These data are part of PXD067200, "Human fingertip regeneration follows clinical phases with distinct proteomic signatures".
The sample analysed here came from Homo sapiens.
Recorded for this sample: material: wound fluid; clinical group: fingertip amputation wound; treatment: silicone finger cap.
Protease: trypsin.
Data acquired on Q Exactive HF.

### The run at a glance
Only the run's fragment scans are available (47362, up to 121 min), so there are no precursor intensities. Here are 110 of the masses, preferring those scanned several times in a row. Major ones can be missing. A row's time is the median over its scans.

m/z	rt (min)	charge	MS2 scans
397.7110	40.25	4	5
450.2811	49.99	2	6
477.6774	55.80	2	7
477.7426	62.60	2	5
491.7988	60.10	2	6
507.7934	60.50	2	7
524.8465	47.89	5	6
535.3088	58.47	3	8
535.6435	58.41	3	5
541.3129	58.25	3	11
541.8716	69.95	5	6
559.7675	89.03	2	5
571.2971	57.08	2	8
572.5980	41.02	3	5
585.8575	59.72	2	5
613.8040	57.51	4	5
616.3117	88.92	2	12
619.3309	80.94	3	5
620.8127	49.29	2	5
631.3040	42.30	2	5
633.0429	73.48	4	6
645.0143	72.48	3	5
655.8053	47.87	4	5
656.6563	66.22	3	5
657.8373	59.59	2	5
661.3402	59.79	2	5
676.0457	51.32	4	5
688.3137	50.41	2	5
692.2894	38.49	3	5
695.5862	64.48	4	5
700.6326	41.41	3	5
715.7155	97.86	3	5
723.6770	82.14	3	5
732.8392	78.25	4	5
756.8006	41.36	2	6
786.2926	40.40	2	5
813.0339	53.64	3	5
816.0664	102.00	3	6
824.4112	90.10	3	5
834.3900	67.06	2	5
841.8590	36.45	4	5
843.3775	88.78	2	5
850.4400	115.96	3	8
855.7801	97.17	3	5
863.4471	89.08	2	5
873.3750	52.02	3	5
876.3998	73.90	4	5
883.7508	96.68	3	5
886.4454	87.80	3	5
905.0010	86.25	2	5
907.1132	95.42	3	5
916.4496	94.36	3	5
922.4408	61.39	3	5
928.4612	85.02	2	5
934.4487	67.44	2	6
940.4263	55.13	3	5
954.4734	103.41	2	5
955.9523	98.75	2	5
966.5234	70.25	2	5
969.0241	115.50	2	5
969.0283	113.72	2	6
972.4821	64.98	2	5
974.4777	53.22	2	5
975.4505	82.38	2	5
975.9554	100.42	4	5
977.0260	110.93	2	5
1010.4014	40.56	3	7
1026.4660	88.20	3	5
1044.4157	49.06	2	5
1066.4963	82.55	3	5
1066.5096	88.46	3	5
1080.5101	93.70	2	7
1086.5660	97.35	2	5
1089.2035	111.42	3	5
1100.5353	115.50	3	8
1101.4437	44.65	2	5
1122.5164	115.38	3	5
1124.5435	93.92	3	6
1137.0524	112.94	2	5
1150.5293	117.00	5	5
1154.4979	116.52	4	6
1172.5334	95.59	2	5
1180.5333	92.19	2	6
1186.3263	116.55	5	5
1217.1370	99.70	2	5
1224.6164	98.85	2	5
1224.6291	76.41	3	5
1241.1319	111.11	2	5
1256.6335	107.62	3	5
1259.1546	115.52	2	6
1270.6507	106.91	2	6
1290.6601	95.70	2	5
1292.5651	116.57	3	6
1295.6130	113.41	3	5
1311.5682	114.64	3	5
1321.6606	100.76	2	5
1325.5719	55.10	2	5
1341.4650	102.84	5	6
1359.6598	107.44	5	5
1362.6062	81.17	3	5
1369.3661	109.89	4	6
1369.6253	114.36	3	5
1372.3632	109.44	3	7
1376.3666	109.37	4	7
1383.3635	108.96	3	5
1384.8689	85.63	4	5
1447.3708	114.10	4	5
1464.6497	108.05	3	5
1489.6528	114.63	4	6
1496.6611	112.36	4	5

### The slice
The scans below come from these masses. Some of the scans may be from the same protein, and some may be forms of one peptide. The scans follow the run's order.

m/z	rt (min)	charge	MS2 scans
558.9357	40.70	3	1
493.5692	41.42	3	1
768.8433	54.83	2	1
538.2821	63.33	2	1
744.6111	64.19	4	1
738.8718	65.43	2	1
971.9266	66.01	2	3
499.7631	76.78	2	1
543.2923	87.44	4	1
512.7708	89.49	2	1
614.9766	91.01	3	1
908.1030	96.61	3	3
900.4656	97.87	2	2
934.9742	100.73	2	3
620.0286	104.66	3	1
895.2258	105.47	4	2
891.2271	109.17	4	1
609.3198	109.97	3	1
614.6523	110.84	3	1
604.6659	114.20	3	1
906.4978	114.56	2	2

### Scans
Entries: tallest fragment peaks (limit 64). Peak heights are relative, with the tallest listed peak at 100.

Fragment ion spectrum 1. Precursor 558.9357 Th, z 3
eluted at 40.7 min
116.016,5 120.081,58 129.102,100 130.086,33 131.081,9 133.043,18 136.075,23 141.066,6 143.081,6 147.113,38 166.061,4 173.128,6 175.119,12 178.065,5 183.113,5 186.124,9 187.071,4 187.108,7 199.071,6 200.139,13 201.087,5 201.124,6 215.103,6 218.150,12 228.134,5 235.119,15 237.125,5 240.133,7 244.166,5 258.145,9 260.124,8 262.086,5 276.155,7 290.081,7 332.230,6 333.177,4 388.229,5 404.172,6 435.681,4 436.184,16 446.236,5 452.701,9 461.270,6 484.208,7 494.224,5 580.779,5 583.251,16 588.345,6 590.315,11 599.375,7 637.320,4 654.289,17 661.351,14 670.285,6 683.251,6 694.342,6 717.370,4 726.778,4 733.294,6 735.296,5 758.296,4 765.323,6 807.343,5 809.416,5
Leading candidate: (cam)-TENLNDDEKLNNAK (prob. 0.35)
Protein: Plastin-2 (LCP1, P13796), if the peptide is right
Peak assignments: y1-18 129.102; y1-17 130.086; a1 131.081; y1 147.113; y2-18 200.139; y2-17 201.124; y2 218.150; a2 260.124; y4 446.236; y10(2+) 580.779; y11(2+) 637.320; y12(2+) 694.342

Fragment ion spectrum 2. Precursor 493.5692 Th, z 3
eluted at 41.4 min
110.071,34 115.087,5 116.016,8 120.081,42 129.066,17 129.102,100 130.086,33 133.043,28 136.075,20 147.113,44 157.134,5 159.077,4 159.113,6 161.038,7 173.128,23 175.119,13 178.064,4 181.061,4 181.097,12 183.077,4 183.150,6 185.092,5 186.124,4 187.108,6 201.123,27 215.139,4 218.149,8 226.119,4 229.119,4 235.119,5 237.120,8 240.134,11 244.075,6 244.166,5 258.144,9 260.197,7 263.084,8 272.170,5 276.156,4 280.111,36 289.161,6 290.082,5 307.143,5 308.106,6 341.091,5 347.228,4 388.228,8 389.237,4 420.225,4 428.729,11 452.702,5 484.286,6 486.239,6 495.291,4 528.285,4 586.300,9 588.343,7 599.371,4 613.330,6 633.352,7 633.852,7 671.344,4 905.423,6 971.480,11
Leading candidate: C(cam)FTVDDKEHSIK (prob. 0.99)
Protein: Complement factor B (CFB, P00751)
Peak assignments: Imm-H 110.071; Imm-F 120.081; y1-18 129.102; y1-17 130.086; a1 133.043; y1 147.113; y2 260.197; a2 280.111; b2 308.106; y3 347.228; y7(2+) 428.729; y4 484.286; y8(2+) 486.239; y10(2+) 586.300; y5 613.330; y8 971.480

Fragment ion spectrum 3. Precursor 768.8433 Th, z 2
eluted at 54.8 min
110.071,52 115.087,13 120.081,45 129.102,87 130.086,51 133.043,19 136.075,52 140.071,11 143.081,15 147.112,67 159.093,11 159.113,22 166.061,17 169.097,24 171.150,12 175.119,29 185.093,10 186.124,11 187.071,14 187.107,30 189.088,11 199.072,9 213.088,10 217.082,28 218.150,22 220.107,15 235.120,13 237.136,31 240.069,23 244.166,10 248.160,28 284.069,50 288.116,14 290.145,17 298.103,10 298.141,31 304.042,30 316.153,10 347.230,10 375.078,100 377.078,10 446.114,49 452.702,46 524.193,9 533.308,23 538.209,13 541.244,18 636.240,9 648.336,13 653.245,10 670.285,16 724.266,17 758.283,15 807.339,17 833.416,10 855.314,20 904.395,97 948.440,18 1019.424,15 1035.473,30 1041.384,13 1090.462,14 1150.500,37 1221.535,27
Leading candidate: VSEADSS(fo)NADWVTK (prob. 0.85)
Protein: Complement factor B (CFB, P00751)
Peak assignments: y1-18 129.102; y1-17 130.086; y1 147.112; Imm-W 159.093; a2 159.113; b2-18 169.097; b2 187.107; y2 248.160; internal SEA 288.116; b3-18 298.141; b3 316.153; y3 347.230; y4 533.308; y5 648.336; y7 833.416; y8 948.440; y9 1035.473; y10 1150.500; y11 1221.535

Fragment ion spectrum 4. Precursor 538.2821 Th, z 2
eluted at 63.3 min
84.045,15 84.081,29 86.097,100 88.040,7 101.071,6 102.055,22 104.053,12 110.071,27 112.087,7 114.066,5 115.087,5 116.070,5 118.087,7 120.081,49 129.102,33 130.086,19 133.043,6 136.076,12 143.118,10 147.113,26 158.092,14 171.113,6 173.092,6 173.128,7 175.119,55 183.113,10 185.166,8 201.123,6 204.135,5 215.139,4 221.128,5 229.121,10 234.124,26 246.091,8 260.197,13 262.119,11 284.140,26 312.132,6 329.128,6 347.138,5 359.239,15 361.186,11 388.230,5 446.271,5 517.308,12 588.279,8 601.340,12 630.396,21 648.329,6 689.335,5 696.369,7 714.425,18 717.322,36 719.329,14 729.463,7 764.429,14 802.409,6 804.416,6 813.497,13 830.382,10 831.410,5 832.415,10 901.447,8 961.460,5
Leading candidate: unidentified

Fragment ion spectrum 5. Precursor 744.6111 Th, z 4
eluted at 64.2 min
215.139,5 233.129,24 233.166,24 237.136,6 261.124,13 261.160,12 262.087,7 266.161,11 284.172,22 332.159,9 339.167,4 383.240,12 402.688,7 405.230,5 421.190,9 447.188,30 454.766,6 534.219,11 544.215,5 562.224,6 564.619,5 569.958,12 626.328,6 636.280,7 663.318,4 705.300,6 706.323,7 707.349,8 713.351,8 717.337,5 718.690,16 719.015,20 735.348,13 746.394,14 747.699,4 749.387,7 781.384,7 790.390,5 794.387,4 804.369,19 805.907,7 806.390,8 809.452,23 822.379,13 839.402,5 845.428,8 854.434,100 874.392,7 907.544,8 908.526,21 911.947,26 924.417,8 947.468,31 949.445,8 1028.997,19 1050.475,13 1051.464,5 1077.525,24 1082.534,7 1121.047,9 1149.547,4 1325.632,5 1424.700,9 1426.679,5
Leading candidate: FLC(cam)TGGVSPYADPNTC(cam)RGDSGGPLIVHK (prob. 0.90)
Protein: Complement factor B (CFB, P00751)
Peak assignments: internal PY-28 233.129; a2 233.166; internal VH 237.136; internal PY 261.124; b2 261.160; internal C(cam)T 262.087; y2-18 266.161; y2 284.172; internal PYA 332.159; y3 383.240; b3 421.190; internal PYAD 447.188; y16(3+) 569.958; b6 636.280; b7-18 717.337; y20(3+) 718.690; b7 735.348; y21(3+) 747.699; a8 794.387; b8-18 804.369; y15(2+) 805.907; b8 822.379; y16-18(2+) 845.428; y16(2+) 854.434; y9 907.544; y17(2+) 911.947; y18(2+) 947.468; y19(2+) 1028.997; y20(2+) 1077.525; y21(2+) 1121.047

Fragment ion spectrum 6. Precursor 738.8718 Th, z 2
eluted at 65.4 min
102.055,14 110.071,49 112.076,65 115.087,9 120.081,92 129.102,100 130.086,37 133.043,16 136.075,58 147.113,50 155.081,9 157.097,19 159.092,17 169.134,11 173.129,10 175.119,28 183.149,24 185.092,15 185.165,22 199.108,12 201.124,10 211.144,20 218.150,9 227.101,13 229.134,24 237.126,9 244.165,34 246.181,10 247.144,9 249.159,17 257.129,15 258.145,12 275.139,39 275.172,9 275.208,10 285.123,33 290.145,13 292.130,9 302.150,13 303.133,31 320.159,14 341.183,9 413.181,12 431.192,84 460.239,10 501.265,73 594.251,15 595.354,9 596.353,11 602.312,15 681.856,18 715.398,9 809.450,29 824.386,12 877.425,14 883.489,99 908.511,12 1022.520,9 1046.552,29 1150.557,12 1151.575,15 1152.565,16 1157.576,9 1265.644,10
Leading candidate: (ac)-PYQYPALTPEQK (prob. 0.99)
Protein: Fructose-bisphosphate aldolase A (ALDOA, P04075)
Peak assignments: Imm-E 102.055; a1 112.076; y1-18 129.102; y1-17 130.086; Imm-Y 136.075; y1 147.113; internal TP 199.108; internal PE 227.101; y2-17 258.145; a2 275.139; y2 275.172; b2-18 285.123; internal YQ 292.130; b2 303.133; b3-18 413.181; b3 431.192; y4 501.265; b4 594.251; y5 602.312; y6 715.398; y8 883.489; y9 1046.552; y10-17 1157.576

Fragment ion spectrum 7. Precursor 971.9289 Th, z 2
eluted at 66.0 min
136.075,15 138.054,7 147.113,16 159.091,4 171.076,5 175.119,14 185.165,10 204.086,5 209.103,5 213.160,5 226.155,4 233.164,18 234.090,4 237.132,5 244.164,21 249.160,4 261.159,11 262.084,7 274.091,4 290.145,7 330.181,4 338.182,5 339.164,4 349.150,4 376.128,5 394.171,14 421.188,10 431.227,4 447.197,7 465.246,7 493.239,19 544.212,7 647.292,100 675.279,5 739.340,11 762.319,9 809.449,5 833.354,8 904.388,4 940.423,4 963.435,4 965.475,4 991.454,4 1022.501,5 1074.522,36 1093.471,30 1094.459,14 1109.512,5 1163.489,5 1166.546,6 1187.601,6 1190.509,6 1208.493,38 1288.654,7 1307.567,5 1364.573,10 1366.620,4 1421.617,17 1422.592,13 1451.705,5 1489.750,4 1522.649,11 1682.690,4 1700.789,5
Leading candidate: FLC(cam)TGGVS(fo)PYADPNTC(cam)R (prob. 0.90)
Protein: Complement factor B (CFB, P00751)
Peak assignments: Imm-Y 136.075; y1 175.119; a2 233.164; internal C(cam)T-28 234.090; b2 261.159; internal C(cam)T 262.084; internal NTC(cam) 376.128; b3 421.188; y5 647.292; y6 762.319; y7 833.354; y9 1093.471; y10 1208.493; y11 1307.567; y12 1364.573; y13 1421.617; y14 1522.649; y15 1682.690

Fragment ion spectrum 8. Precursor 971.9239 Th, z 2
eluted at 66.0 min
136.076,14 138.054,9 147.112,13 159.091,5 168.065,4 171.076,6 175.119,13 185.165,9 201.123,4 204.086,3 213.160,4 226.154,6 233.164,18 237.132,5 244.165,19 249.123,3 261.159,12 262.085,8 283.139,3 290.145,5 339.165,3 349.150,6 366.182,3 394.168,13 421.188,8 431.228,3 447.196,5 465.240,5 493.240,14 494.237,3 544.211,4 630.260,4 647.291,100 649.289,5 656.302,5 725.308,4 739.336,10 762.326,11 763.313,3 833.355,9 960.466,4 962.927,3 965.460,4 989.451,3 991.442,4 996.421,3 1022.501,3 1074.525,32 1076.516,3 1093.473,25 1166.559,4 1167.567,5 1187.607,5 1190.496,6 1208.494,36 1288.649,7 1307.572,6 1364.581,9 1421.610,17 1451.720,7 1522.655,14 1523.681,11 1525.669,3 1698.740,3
Same precursor as scan 7 and at about the same time. Shared peaks include scan 7's y6, y7, y9, y10, y11, y12, y13 and y14.
Leading candidate: FLC(cam)TGGVS(fo)PYADPNTC(cam)R (prob. 0.90)
Protein: Complement factor B (CFB, P00751)
Peak assignments: Imm-Y 136.076; y1 175.119; a2 233.164; b2 261.159; internal C(cam)T 262.085; b3 421.188; y5-17 630.260; y5 647.291; y6 762.326; y7 833.355; prec-18(2+) 962.927; y8 996.421; y9 1093.473; y10-18 1190.496; y10 1208.494; y11 1307.572; y12 1364.581; y13 1421.610; y14 1522.655

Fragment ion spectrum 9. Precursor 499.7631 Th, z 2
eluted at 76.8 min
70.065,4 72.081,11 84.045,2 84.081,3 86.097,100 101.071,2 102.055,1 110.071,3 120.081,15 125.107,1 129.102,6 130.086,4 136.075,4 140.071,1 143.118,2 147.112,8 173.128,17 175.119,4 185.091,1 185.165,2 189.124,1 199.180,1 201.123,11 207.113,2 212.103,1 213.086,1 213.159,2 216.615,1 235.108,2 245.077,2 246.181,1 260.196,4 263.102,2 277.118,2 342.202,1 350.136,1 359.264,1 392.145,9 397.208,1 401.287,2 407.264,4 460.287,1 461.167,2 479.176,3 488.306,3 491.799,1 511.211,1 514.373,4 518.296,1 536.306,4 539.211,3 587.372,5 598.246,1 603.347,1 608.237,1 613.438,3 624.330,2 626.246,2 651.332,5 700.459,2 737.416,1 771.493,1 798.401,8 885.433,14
Leading candidate: ISFDEFIK (prob. 0.99)
Protein: Plastin-2 (LCP1, P13796)
Peak assignments: Imm-E-18 84.045; Imm-K-17 84.081; Imm-L/I 86.097; Imm-E 102.055; Imm-F 120.081; y1-18 129.102; y1-17 130.086; y1 147.112; a2 173.128; b2 201.123; internal SF-28 207.113; internal SF 235.108; internal DE 245.077; y2 260.196; internal FD 263.102; internal EF 277.118; internal SFD 350.136; internal FDE 392.145; y3 407.264; internal SFDE 479.176; y4-18 518.296; y4 536.306; internal FDEF 539.211; y5 651.332; y6 798.401; y7 885.433

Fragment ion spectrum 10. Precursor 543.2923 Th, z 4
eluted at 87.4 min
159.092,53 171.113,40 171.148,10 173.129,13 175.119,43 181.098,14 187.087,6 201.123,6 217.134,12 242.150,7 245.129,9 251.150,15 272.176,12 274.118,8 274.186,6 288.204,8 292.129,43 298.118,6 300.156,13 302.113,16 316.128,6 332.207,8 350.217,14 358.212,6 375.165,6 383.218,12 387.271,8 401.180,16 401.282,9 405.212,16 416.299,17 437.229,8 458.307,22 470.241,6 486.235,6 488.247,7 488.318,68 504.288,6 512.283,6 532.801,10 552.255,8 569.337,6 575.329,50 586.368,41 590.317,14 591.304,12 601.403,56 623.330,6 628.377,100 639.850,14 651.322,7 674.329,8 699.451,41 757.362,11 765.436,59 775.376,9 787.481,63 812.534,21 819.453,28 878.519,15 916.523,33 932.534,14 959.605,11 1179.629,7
Leading candidate: YQIWTTVVDWIHPDLKR (prob. 0.99)
Protein: Complement factor I (CFI, P05156)
Peak assignments: Imm-W 159.092; y1 175.119; b2-18 274.118; b2 292.129; y6(2+) 383.218; internal VDW 401.180; b3 405.212; y3 416.299; internal WIH 437.229; internal WTTV 488.247; y8(2+) 532.801; internal DWIH 552.255; y9(2+) 590.317; y5 628.377; y10(2+) 639.850; b5-18 674.329; y6 765.436; b6-18 775.376; y7 878.519; y9 1179.629

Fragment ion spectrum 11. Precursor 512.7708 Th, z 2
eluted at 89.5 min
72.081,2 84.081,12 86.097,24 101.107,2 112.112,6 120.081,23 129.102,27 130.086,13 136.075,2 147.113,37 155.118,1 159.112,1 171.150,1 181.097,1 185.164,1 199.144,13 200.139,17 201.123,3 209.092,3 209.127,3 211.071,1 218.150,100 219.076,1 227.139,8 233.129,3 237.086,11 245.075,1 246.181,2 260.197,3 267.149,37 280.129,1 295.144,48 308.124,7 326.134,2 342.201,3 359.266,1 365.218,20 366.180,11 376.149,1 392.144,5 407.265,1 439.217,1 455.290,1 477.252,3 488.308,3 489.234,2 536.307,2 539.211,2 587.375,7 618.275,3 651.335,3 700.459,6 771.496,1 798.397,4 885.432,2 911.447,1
Against scan 9, this peptide measures about 26.02 Da heavier. Recurring here: scan 9's y1, y2, y3, y4, y5, y6 and y7. Moved by the same mass: scan 9's b2 to 227.139.
Leading candidate: (+26)-ISFDEFIK (prob. 0.90)
Protein: Plastin-2 (LCP1, P13796)
Peak assignments: Imm-K-17 84.081; Imm-L/I 86.097; Imm-K 101.107; a1 112.112; Imm-F 120.081; y1-18 129.102; y1-17 130.086; y1 147.113; a2 199.144; b2-18 209.127; b2 227.139; y2 260.197; internal FDE 392.144; y3 407.265; b4 489.234; y4 536.307; internal FDEF 539.211; b5 618.275; y5 651.335; y6 798.397; y7 885.432

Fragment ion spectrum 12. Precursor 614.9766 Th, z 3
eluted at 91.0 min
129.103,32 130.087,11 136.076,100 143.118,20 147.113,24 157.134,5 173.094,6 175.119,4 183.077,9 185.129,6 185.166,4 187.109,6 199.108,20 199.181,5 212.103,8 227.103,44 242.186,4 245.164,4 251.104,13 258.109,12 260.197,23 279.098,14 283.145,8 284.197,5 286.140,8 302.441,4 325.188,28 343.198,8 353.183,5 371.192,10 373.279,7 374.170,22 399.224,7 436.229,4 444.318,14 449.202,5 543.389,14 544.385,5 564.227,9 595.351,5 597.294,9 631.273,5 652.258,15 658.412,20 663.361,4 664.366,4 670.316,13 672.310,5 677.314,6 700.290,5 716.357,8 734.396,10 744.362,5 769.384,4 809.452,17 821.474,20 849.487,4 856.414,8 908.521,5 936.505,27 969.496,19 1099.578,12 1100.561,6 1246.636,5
Leading candidate: EAGIPEFYDYDVALIK (prob. 0.99)
Protein: Complement factor B (CFB, P00751)
Peak assignments: y1-18 129.103; y1-17 130.087; Imm-Y 136.076; y1 147.113; internal AL-28 157.134; a2 173.094; b2-18 183.077; internal AL 185.129; internal PE-28 199.108; internal PE 227.103; y2-18 242.186; internal YD-28 251.104; b3 258.109; y2 260.197; internal YD 279.098; internal VAL 284.197; internal DVA 286.140; a4 343.198; b4-18 353.183; b4 371.192; y3 373.279; internal PEF 374.170; internal DVAL 399.224; y4 444.318; internal YDVA 449.202; y5 543.389; b6 597.294; internal PEFYD 652.258; y6 658.412; a7 716.357; b7 744.362; y7 821.474; y8 936.505; y9 1099.578; y10 1246.636

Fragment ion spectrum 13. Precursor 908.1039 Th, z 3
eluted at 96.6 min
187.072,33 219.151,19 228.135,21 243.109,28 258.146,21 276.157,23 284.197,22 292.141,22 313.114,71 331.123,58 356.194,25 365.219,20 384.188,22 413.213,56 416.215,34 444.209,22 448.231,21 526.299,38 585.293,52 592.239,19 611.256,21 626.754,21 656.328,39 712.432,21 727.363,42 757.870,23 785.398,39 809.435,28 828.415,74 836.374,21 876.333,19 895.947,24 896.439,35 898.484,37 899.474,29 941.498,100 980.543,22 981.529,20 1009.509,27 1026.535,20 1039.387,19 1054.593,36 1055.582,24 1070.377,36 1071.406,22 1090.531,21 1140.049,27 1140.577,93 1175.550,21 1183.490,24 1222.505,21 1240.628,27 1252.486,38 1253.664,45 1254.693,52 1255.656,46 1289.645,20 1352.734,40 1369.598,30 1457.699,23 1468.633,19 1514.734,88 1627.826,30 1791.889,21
Leading candidate: DASGITC(cam)GGIYIGGC(cam)WILTAAHC(cam)LR (prob. 0.99)
Protein: Complement factor I (CFI, P05156)
Peak assignments: b2 187.072; internal GGI 228.135; internal SGI 258.146; b4-18 313.114; b4 331.123; a5 416.215; b5 444.209; y3 448.231; y4 585.293; y5 656.328; y6 727.363; y13(2+) 757.870; y7 828.415; y15(2+) 895.947; y8 941.498; y18(2+) 1009.509; y9 1054.593; y20(2+) 1140.049; y13 1514.734; y14 1627.826

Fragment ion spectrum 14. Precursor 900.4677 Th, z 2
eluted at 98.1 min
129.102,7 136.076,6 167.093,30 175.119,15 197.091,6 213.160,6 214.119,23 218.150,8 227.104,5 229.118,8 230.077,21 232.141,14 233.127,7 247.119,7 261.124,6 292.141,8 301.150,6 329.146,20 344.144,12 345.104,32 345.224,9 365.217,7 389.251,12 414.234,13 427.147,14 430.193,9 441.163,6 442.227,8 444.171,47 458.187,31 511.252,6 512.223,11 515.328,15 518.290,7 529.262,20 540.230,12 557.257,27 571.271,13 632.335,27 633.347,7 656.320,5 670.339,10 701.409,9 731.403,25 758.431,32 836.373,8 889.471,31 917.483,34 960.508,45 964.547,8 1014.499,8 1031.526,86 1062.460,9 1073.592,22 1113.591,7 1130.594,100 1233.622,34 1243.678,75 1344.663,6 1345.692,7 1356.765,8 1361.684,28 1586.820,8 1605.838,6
Leading candidate: VNDDIIVNWVNETLR (prob. 0.99)
Protein: Plastin-2 (LCP1, P13796)
Peak assignments: y1 175.119; b2-17 197.091; internal IV 213.160; b2 214.119; internal DI 229.118; internal ND 230.077; a3 301.150; b3 329.146; internal DDI 344.144; internal NDD 345.104; y3 389.251; b4-17 427.147; b4 444.171; internal NDDI 458.187; y4 518.290; a5 529.262; b5-17 540.230; b5 557.257; y5 632.335; b6 670.339; y6 731.403; y7 917.483; y8-17 1014.499; y8 1031.526; y9 1130.594; y10 1243.678; y11 1356.765; y13 1586.820
Likely also present: LGNGVQC(cam)LAMGWGLLGR (2+), giving y2 232.141; y3 345.224; y5 515.328; y6 701.409; y7 758.431; y8 889.471; y9 960.508; y10 1073.592; y11 1233.622; y12 1361.684

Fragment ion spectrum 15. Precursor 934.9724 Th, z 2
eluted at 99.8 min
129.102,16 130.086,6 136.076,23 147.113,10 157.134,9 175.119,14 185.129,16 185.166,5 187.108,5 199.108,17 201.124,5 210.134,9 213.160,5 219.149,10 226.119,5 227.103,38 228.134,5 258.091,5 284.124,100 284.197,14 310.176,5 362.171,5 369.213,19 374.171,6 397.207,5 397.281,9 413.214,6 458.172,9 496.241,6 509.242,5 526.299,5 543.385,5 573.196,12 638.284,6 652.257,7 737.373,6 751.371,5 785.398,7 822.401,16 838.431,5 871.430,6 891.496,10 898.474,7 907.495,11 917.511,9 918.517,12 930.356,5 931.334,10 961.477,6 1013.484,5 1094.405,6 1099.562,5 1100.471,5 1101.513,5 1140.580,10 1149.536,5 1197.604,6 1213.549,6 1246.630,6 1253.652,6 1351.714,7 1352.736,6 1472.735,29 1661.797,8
Leading candidate: (+26)-EAGIPEFYDYDVALIK (prob. 0.40)
Protein: Complement factor B (CFB, P00751), if the peptide is right
Peak assignments: y1-18 129.102; y1-17 130.086; Imm-Y 136.076; y1 147.113; a2 199.108; b2 227.103; b3 284.124; internal VAL 284.197; a4 369.213; internal PEF 374.171; b4 397.207; internal VALI 397.281; y5 543.385; internal PEFYD 652.257; y9 1099.562; y10 1246.630; y12 1472.735

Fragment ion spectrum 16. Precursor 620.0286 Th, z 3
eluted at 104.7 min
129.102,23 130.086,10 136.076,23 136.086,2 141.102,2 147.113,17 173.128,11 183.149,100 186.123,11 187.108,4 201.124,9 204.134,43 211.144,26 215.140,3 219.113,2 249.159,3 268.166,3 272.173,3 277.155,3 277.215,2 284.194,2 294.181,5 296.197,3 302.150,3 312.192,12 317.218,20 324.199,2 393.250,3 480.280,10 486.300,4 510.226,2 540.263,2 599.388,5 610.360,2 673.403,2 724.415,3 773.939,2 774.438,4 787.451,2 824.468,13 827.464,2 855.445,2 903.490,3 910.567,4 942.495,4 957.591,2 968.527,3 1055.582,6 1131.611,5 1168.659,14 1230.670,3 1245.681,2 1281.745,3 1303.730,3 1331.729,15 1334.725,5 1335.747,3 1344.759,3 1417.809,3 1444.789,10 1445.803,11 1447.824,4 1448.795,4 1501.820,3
Leading candidate: PITVIDEIRDLLYIGK (prob. 0.99)
Protein: Complement factor B (CFB, P00751)
Peak assignments: y1-18 129.102; y1-17 130.086; Imm-Y 136.076; y1 147.113; internal TV-28 173.128; a2 183.149; y2-18 186.123; y2-17 187.108; internal TV 201.124; y2 204.134; b2 211.144; internal IT 215.140; internal LY-28 249.159; internal LY 277.155; a3 284.194; b3-18 294.181; b3 312.192; y3 317.218; b4-18 393.250; y4 480.280; y10(2+) 610.360; y12(2+) 724.415; y13(2+) 773.939; y13(2+)+i 774.438; y14(2+) 824.468; y11 1334.725; y12 1447.824

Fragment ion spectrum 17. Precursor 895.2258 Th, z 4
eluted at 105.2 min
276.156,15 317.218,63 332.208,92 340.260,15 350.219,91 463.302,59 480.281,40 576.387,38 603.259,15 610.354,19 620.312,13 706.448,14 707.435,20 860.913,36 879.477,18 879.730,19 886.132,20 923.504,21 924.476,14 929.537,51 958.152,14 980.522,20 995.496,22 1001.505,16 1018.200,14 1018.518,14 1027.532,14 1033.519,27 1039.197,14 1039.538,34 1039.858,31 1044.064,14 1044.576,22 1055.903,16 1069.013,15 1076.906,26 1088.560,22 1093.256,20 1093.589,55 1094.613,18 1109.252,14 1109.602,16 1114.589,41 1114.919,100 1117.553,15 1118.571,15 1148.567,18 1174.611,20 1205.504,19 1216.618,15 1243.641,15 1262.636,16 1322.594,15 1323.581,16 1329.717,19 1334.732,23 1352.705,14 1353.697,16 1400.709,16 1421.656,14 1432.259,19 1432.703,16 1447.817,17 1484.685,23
Against scan 16, this peptide measures about 1719.81 Da heavier. The peaks in common include scan 16's y3, y4, y10(2+), y11 and y12.
Leading candidate: HVIILMTDGLHNM(ox)GGDPITVIDEIRDLLYIGK (prob. 0.99)
Protein: Complement factor B (CFB, P00751)
Peak assignments: y3 317.218; b3-18 332.208; internal IIL 340.260; b3 350.219; b4 463.302; y4 480.281; b5 576.387; y10(2+) 610.354; y6 706.448; b6 707.435; b16(2+) 860.913; b8 923.504; y16(2+) 929.537; b26(3+) 958.152; b9 980.522; y27(3+) 1001.505; y28(3+) 1039.197; y28(3+)+i 1039.538; y19(2+) 1044.064; y30(3+) 1114.589; y30(3+)+i 1114.919; y21(2+) 1174.611; y11 1334.732; y12 1447.817

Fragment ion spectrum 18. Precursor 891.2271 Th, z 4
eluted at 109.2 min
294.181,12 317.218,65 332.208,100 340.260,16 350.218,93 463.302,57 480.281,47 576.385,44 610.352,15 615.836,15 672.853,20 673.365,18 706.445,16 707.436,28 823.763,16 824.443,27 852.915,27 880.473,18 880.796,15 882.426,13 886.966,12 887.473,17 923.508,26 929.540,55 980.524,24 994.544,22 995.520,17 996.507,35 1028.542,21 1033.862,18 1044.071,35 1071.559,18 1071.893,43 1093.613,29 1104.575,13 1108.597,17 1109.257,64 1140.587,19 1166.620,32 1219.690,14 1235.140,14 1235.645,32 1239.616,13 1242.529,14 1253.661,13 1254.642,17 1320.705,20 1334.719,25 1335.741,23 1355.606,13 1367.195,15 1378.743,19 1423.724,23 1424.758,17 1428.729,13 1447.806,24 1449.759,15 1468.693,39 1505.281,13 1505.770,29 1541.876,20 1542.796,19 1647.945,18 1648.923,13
Against scan 17, this peptide measures about 15.99 Da lighter. The peaks in common include that scan's y3, y4, y6, y10(2+), y11, y12, y16(2+) and y19(2+). Shifted by that mass, divided by the ion's charge: scan 17's b16(2+) to 852.915, y21(2+) to 1166.620, y28(3+) to 1033.862, y30(3+) to 1109.257.
Leading candidate: HVIILMTDGLHNMGGDPITVIDEIRDLLYIGK (prob. 0.99)
Protein: Complement factor B (CFB, P00751)
Peak assignments: y3 317.218; b3-18 332.208; internal IIL 340.260; b3 350.218; b4 463.302; y4 480.281; b5 576.385; y10(2+) 610.352; b11(2+) 615.836; b12(2+) 672.853; y6 706.445; b6 707.436; y22(3+) 823.763; b16(2+) 852.915; y24(3+) 880.473; prec-17(4+) 886.966; b8 923.508; y16(2+) 929.540; b9 980.524; y28(3+) 1033.862; y19(2+) 1044.071; y29(3+) 1071.559; y29(3+)+i 1071.893; b10 1093.613; y30(3+) 1109.257; y21(2+) 1166.620; y10 1219.690; y22(2+) 1235.140; y22(2+)+i 1235.645; y11 1334.719; b26(2+) 1428.729; y12 1447.806; y14 1647.945

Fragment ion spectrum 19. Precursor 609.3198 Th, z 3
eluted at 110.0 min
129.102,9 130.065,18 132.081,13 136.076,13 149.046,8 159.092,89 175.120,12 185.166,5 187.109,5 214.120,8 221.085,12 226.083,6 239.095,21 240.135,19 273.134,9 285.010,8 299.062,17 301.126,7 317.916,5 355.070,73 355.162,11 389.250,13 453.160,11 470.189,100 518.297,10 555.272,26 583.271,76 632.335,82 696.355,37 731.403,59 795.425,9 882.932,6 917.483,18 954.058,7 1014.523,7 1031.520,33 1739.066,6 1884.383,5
Relative to scan 14, this peptide measures about 26.02 Da heavier. The peaks in common include that scan's y1, y3, y4, y5, y6, y7 and y8. Shifted by that mass: scan 14's b2 to 240.135, b3 to 355.162, b4 to 470.189, b5 to 583.271, b6 to 696.355.
Leading candidate: (+26)-VNDDIIVNWVNETLR (prob. 0.90)
Protein: Plastin-2 (LCP1, P13796)
Peak assignments: Imm-W 159.092; y1 175.120; internal VN 214.120; b2 240.135; b3 355.162; y3 389.250; b4-17 453.160; b4 470.189; y4 518.297; b5 583.271; y5 632.335; b6 696.355; y6 731.403; b7 795.425; y7 917.483; y8 1031.520

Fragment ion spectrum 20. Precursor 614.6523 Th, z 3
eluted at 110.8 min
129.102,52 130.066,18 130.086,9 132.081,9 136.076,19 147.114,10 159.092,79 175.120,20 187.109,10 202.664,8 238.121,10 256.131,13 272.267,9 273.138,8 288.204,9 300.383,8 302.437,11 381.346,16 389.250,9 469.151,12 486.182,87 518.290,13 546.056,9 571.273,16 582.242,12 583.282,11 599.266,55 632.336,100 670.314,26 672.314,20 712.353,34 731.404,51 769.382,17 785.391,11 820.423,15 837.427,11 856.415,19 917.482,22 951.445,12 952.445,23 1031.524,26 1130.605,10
Compared with scan 14, the neutral mass is about 42.01 Da heavier. Recurring here: that scan's y1, y3, y4, y5, y6, y7, y8 and y9. Moved by the same mass: scan 14's b2 to 256.131, b4 to 486.182, b5 to 599.266, b6 to 712.353.
Leading candidate: (ac)-VNDDIIVNWVNETLR (prob. 0.85)
Protein: Plastin-2 (LCP1, P13796)
Peak assignments: Imm-W 159.092; y1 175.120; b2-18 238.121; b2 256.131; y2 288.204; y3 389.250; b4-17 469.151; b4 486.182; y4 518.290; a5 571.273; b5-17 582.242; b5 599.266; y5 632.336; b6 712.353; y6 731.404; y13-17(2+) 785.391; y7 917.482; y8 1031.524; y9 1130.605

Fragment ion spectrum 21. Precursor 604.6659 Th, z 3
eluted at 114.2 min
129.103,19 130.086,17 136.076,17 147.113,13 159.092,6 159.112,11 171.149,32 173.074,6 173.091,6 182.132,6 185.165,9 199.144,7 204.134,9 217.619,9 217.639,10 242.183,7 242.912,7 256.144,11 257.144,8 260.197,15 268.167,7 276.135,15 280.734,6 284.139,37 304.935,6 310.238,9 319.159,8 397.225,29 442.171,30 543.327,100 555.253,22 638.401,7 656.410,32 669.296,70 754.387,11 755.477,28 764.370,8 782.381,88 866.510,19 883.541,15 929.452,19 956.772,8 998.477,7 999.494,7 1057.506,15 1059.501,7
Leading candidate: (ac)-DFHINLFQVLPWLK (prob. 0.85)
Protein: Complement factor B (CFB, P00751)
Peak assignments: y1-18 129.103; y1-17 130.086; y1 147.113; Imm-W 159.092; y2-18 242.183; internal PW-28 256.144; y2 260.197; internal FQ 276.135; internal PW 284.139; internal LPW 397.225; b3 442.171; y4 543.327; b4 555.253; y5 656.410; b5 669.296; a6 754.387; y6 755.477; b6-18 764.370; b6 782.381; y7-17 866.510; y7 883.541; b7 929.452; b8 1057.506

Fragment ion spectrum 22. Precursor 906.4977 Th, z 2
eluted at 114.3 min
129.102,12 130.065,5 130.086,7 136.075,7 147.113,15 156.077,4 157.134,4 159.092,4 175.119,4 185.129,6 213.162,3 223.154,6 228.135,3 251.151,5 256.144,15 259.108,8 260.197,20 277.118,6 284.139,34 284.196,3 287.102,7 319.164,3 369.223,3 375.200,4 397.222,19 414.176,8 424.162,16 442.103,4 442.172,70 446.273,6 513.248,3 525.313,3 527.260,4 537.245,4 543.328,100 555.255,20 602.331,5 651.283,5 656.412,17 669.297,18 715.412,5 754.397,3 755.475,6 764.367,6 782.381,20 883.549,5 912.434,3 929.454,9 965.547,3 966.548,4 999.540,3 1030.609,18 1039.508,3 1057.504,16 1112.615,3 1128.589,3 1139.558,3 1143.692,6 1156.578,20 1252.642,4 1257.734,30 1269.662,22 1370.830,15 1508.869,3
The same neutral mass as scan 21, at another charge and at about the same time. Shared peaks include scan 21's b6, b7, b8, y1, y2, y4, y5 and y6.
Leading candidate: (ac)-DFHINLFQVLPWLK (prob. 0.75)
Protein: Complement factor B (CFB, P00751), if the peptide is right
Peak assignments: y1-18 129.102; y1-17 130.086; y1 147.113; Imm-W 159.092; internal HI-28 223.154; internal IN 228.135; internal HI 251.151; internal PW-28 256.144; y2 260.197; a2 277.118; internal PW 284.139; b2-18 287.102; internal NLF 375.200; internal LPW 397.222; a3 414.176; b3-18 424.162; b3 442.172; y3 446.273; a4 527.260; b4-18 537.245; y4 543.328; b4 555.255; b5-18 651.283; y5 656.412; b5 669.297; y6 755.475; b6-18 764.367; b6 782.381; b7 929.454; y8 1030.609; b8-18 1039.508; b8 1057.504; a9 1128.589; b9-17 1139.558; y9 1143.692; b9 1156.578; b10-17 1252.642; y10 1257.734; b10 1269.662; y11 1370.830

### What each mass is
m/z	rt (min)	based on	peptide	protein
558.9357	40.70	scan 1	(cam)-TENLNDDEKLNNAK (only a guess)	LCP1, if the peptide is right
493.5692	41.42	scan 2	C(cam)FTVDDKEHSIK	CFB
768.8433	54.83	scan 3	VSEADSS(fo)NADWVTK	CFB
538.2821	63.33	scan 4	not assigned	-
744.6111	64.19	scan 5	FLC(cam)TGGVSPYADPNTC(cam)RGDSGGPLIVHK	CFB
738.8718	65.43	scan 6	(ac)-PYQYPALTPEQK	ALDOA
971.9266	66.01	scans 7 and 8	FLC(cam)TGGVS(fo)PYADPNTC(cam)R	CFB
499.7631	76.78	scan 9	ISFDEFIK	LCP1
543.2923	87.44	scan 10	YQIWTTVVDWIHPDLKR	CFI
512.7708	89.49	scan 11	(+26)-ISFDEFIK	LCP1
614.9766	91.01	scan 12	EAGIPEFYDYDVALIK	CFB
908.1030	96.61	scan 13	DASGITC(cam)GGIYIGGC(cam)WILTAAHC(cam)LR	CFI
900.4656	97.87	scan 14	VNDDIIVNWVNETLR	LCP1
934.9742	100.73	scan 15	(+26)-EAGIPEFYDYDVALIK (only a guess)	CFB, if the peptide is right
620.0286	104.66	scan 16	PITVIDEIRDLLYIGK	CFB
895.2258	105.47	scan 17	HVIILMTDGLHNM(ox)GGDPITVIDEIRDLLYIGK	CFB
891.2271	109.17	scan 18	HVIILMTDGLHNMGGDPITVIDEIRDLLYIGK	CFB
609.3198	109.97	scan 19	(+26)-VNDDIIVNWVNETLR	LCP1
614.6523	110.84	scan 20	(ac)-VNDDIIVNWVNETLR	LCP1
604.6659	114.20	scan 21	(ac)-DFHINLFQVLPWLK	CFB
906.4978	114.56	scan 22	(ac)-DFHINLFQVLPWLK (uncertain)	CFB, if the peptide is right

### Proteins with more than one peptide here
- Scans 2, 3, 5, 7, 8, 12, 16, 17, 18 and 21: 8 peptides of Complement factor B (CFB, P00751). These scans cover residues 324-337, 382-413, 527-538, 566-581, 680-707 and 740-753 of its 764 residues. Scans 15 and 22 may belong here too.
- Scans 9, 11, 14, 19 and 20: 2 peptides of Plastin-2 (LCP1, P13796). These scans cover residues 69-76 and 516-530 of its 627 residues. Scan 1 may belong here too.
- Scans 10 and 13: 2 peptides of Complement factor I (CFI, P05156). These scans cover residues 359-383 and 390-406 of its 583 residues.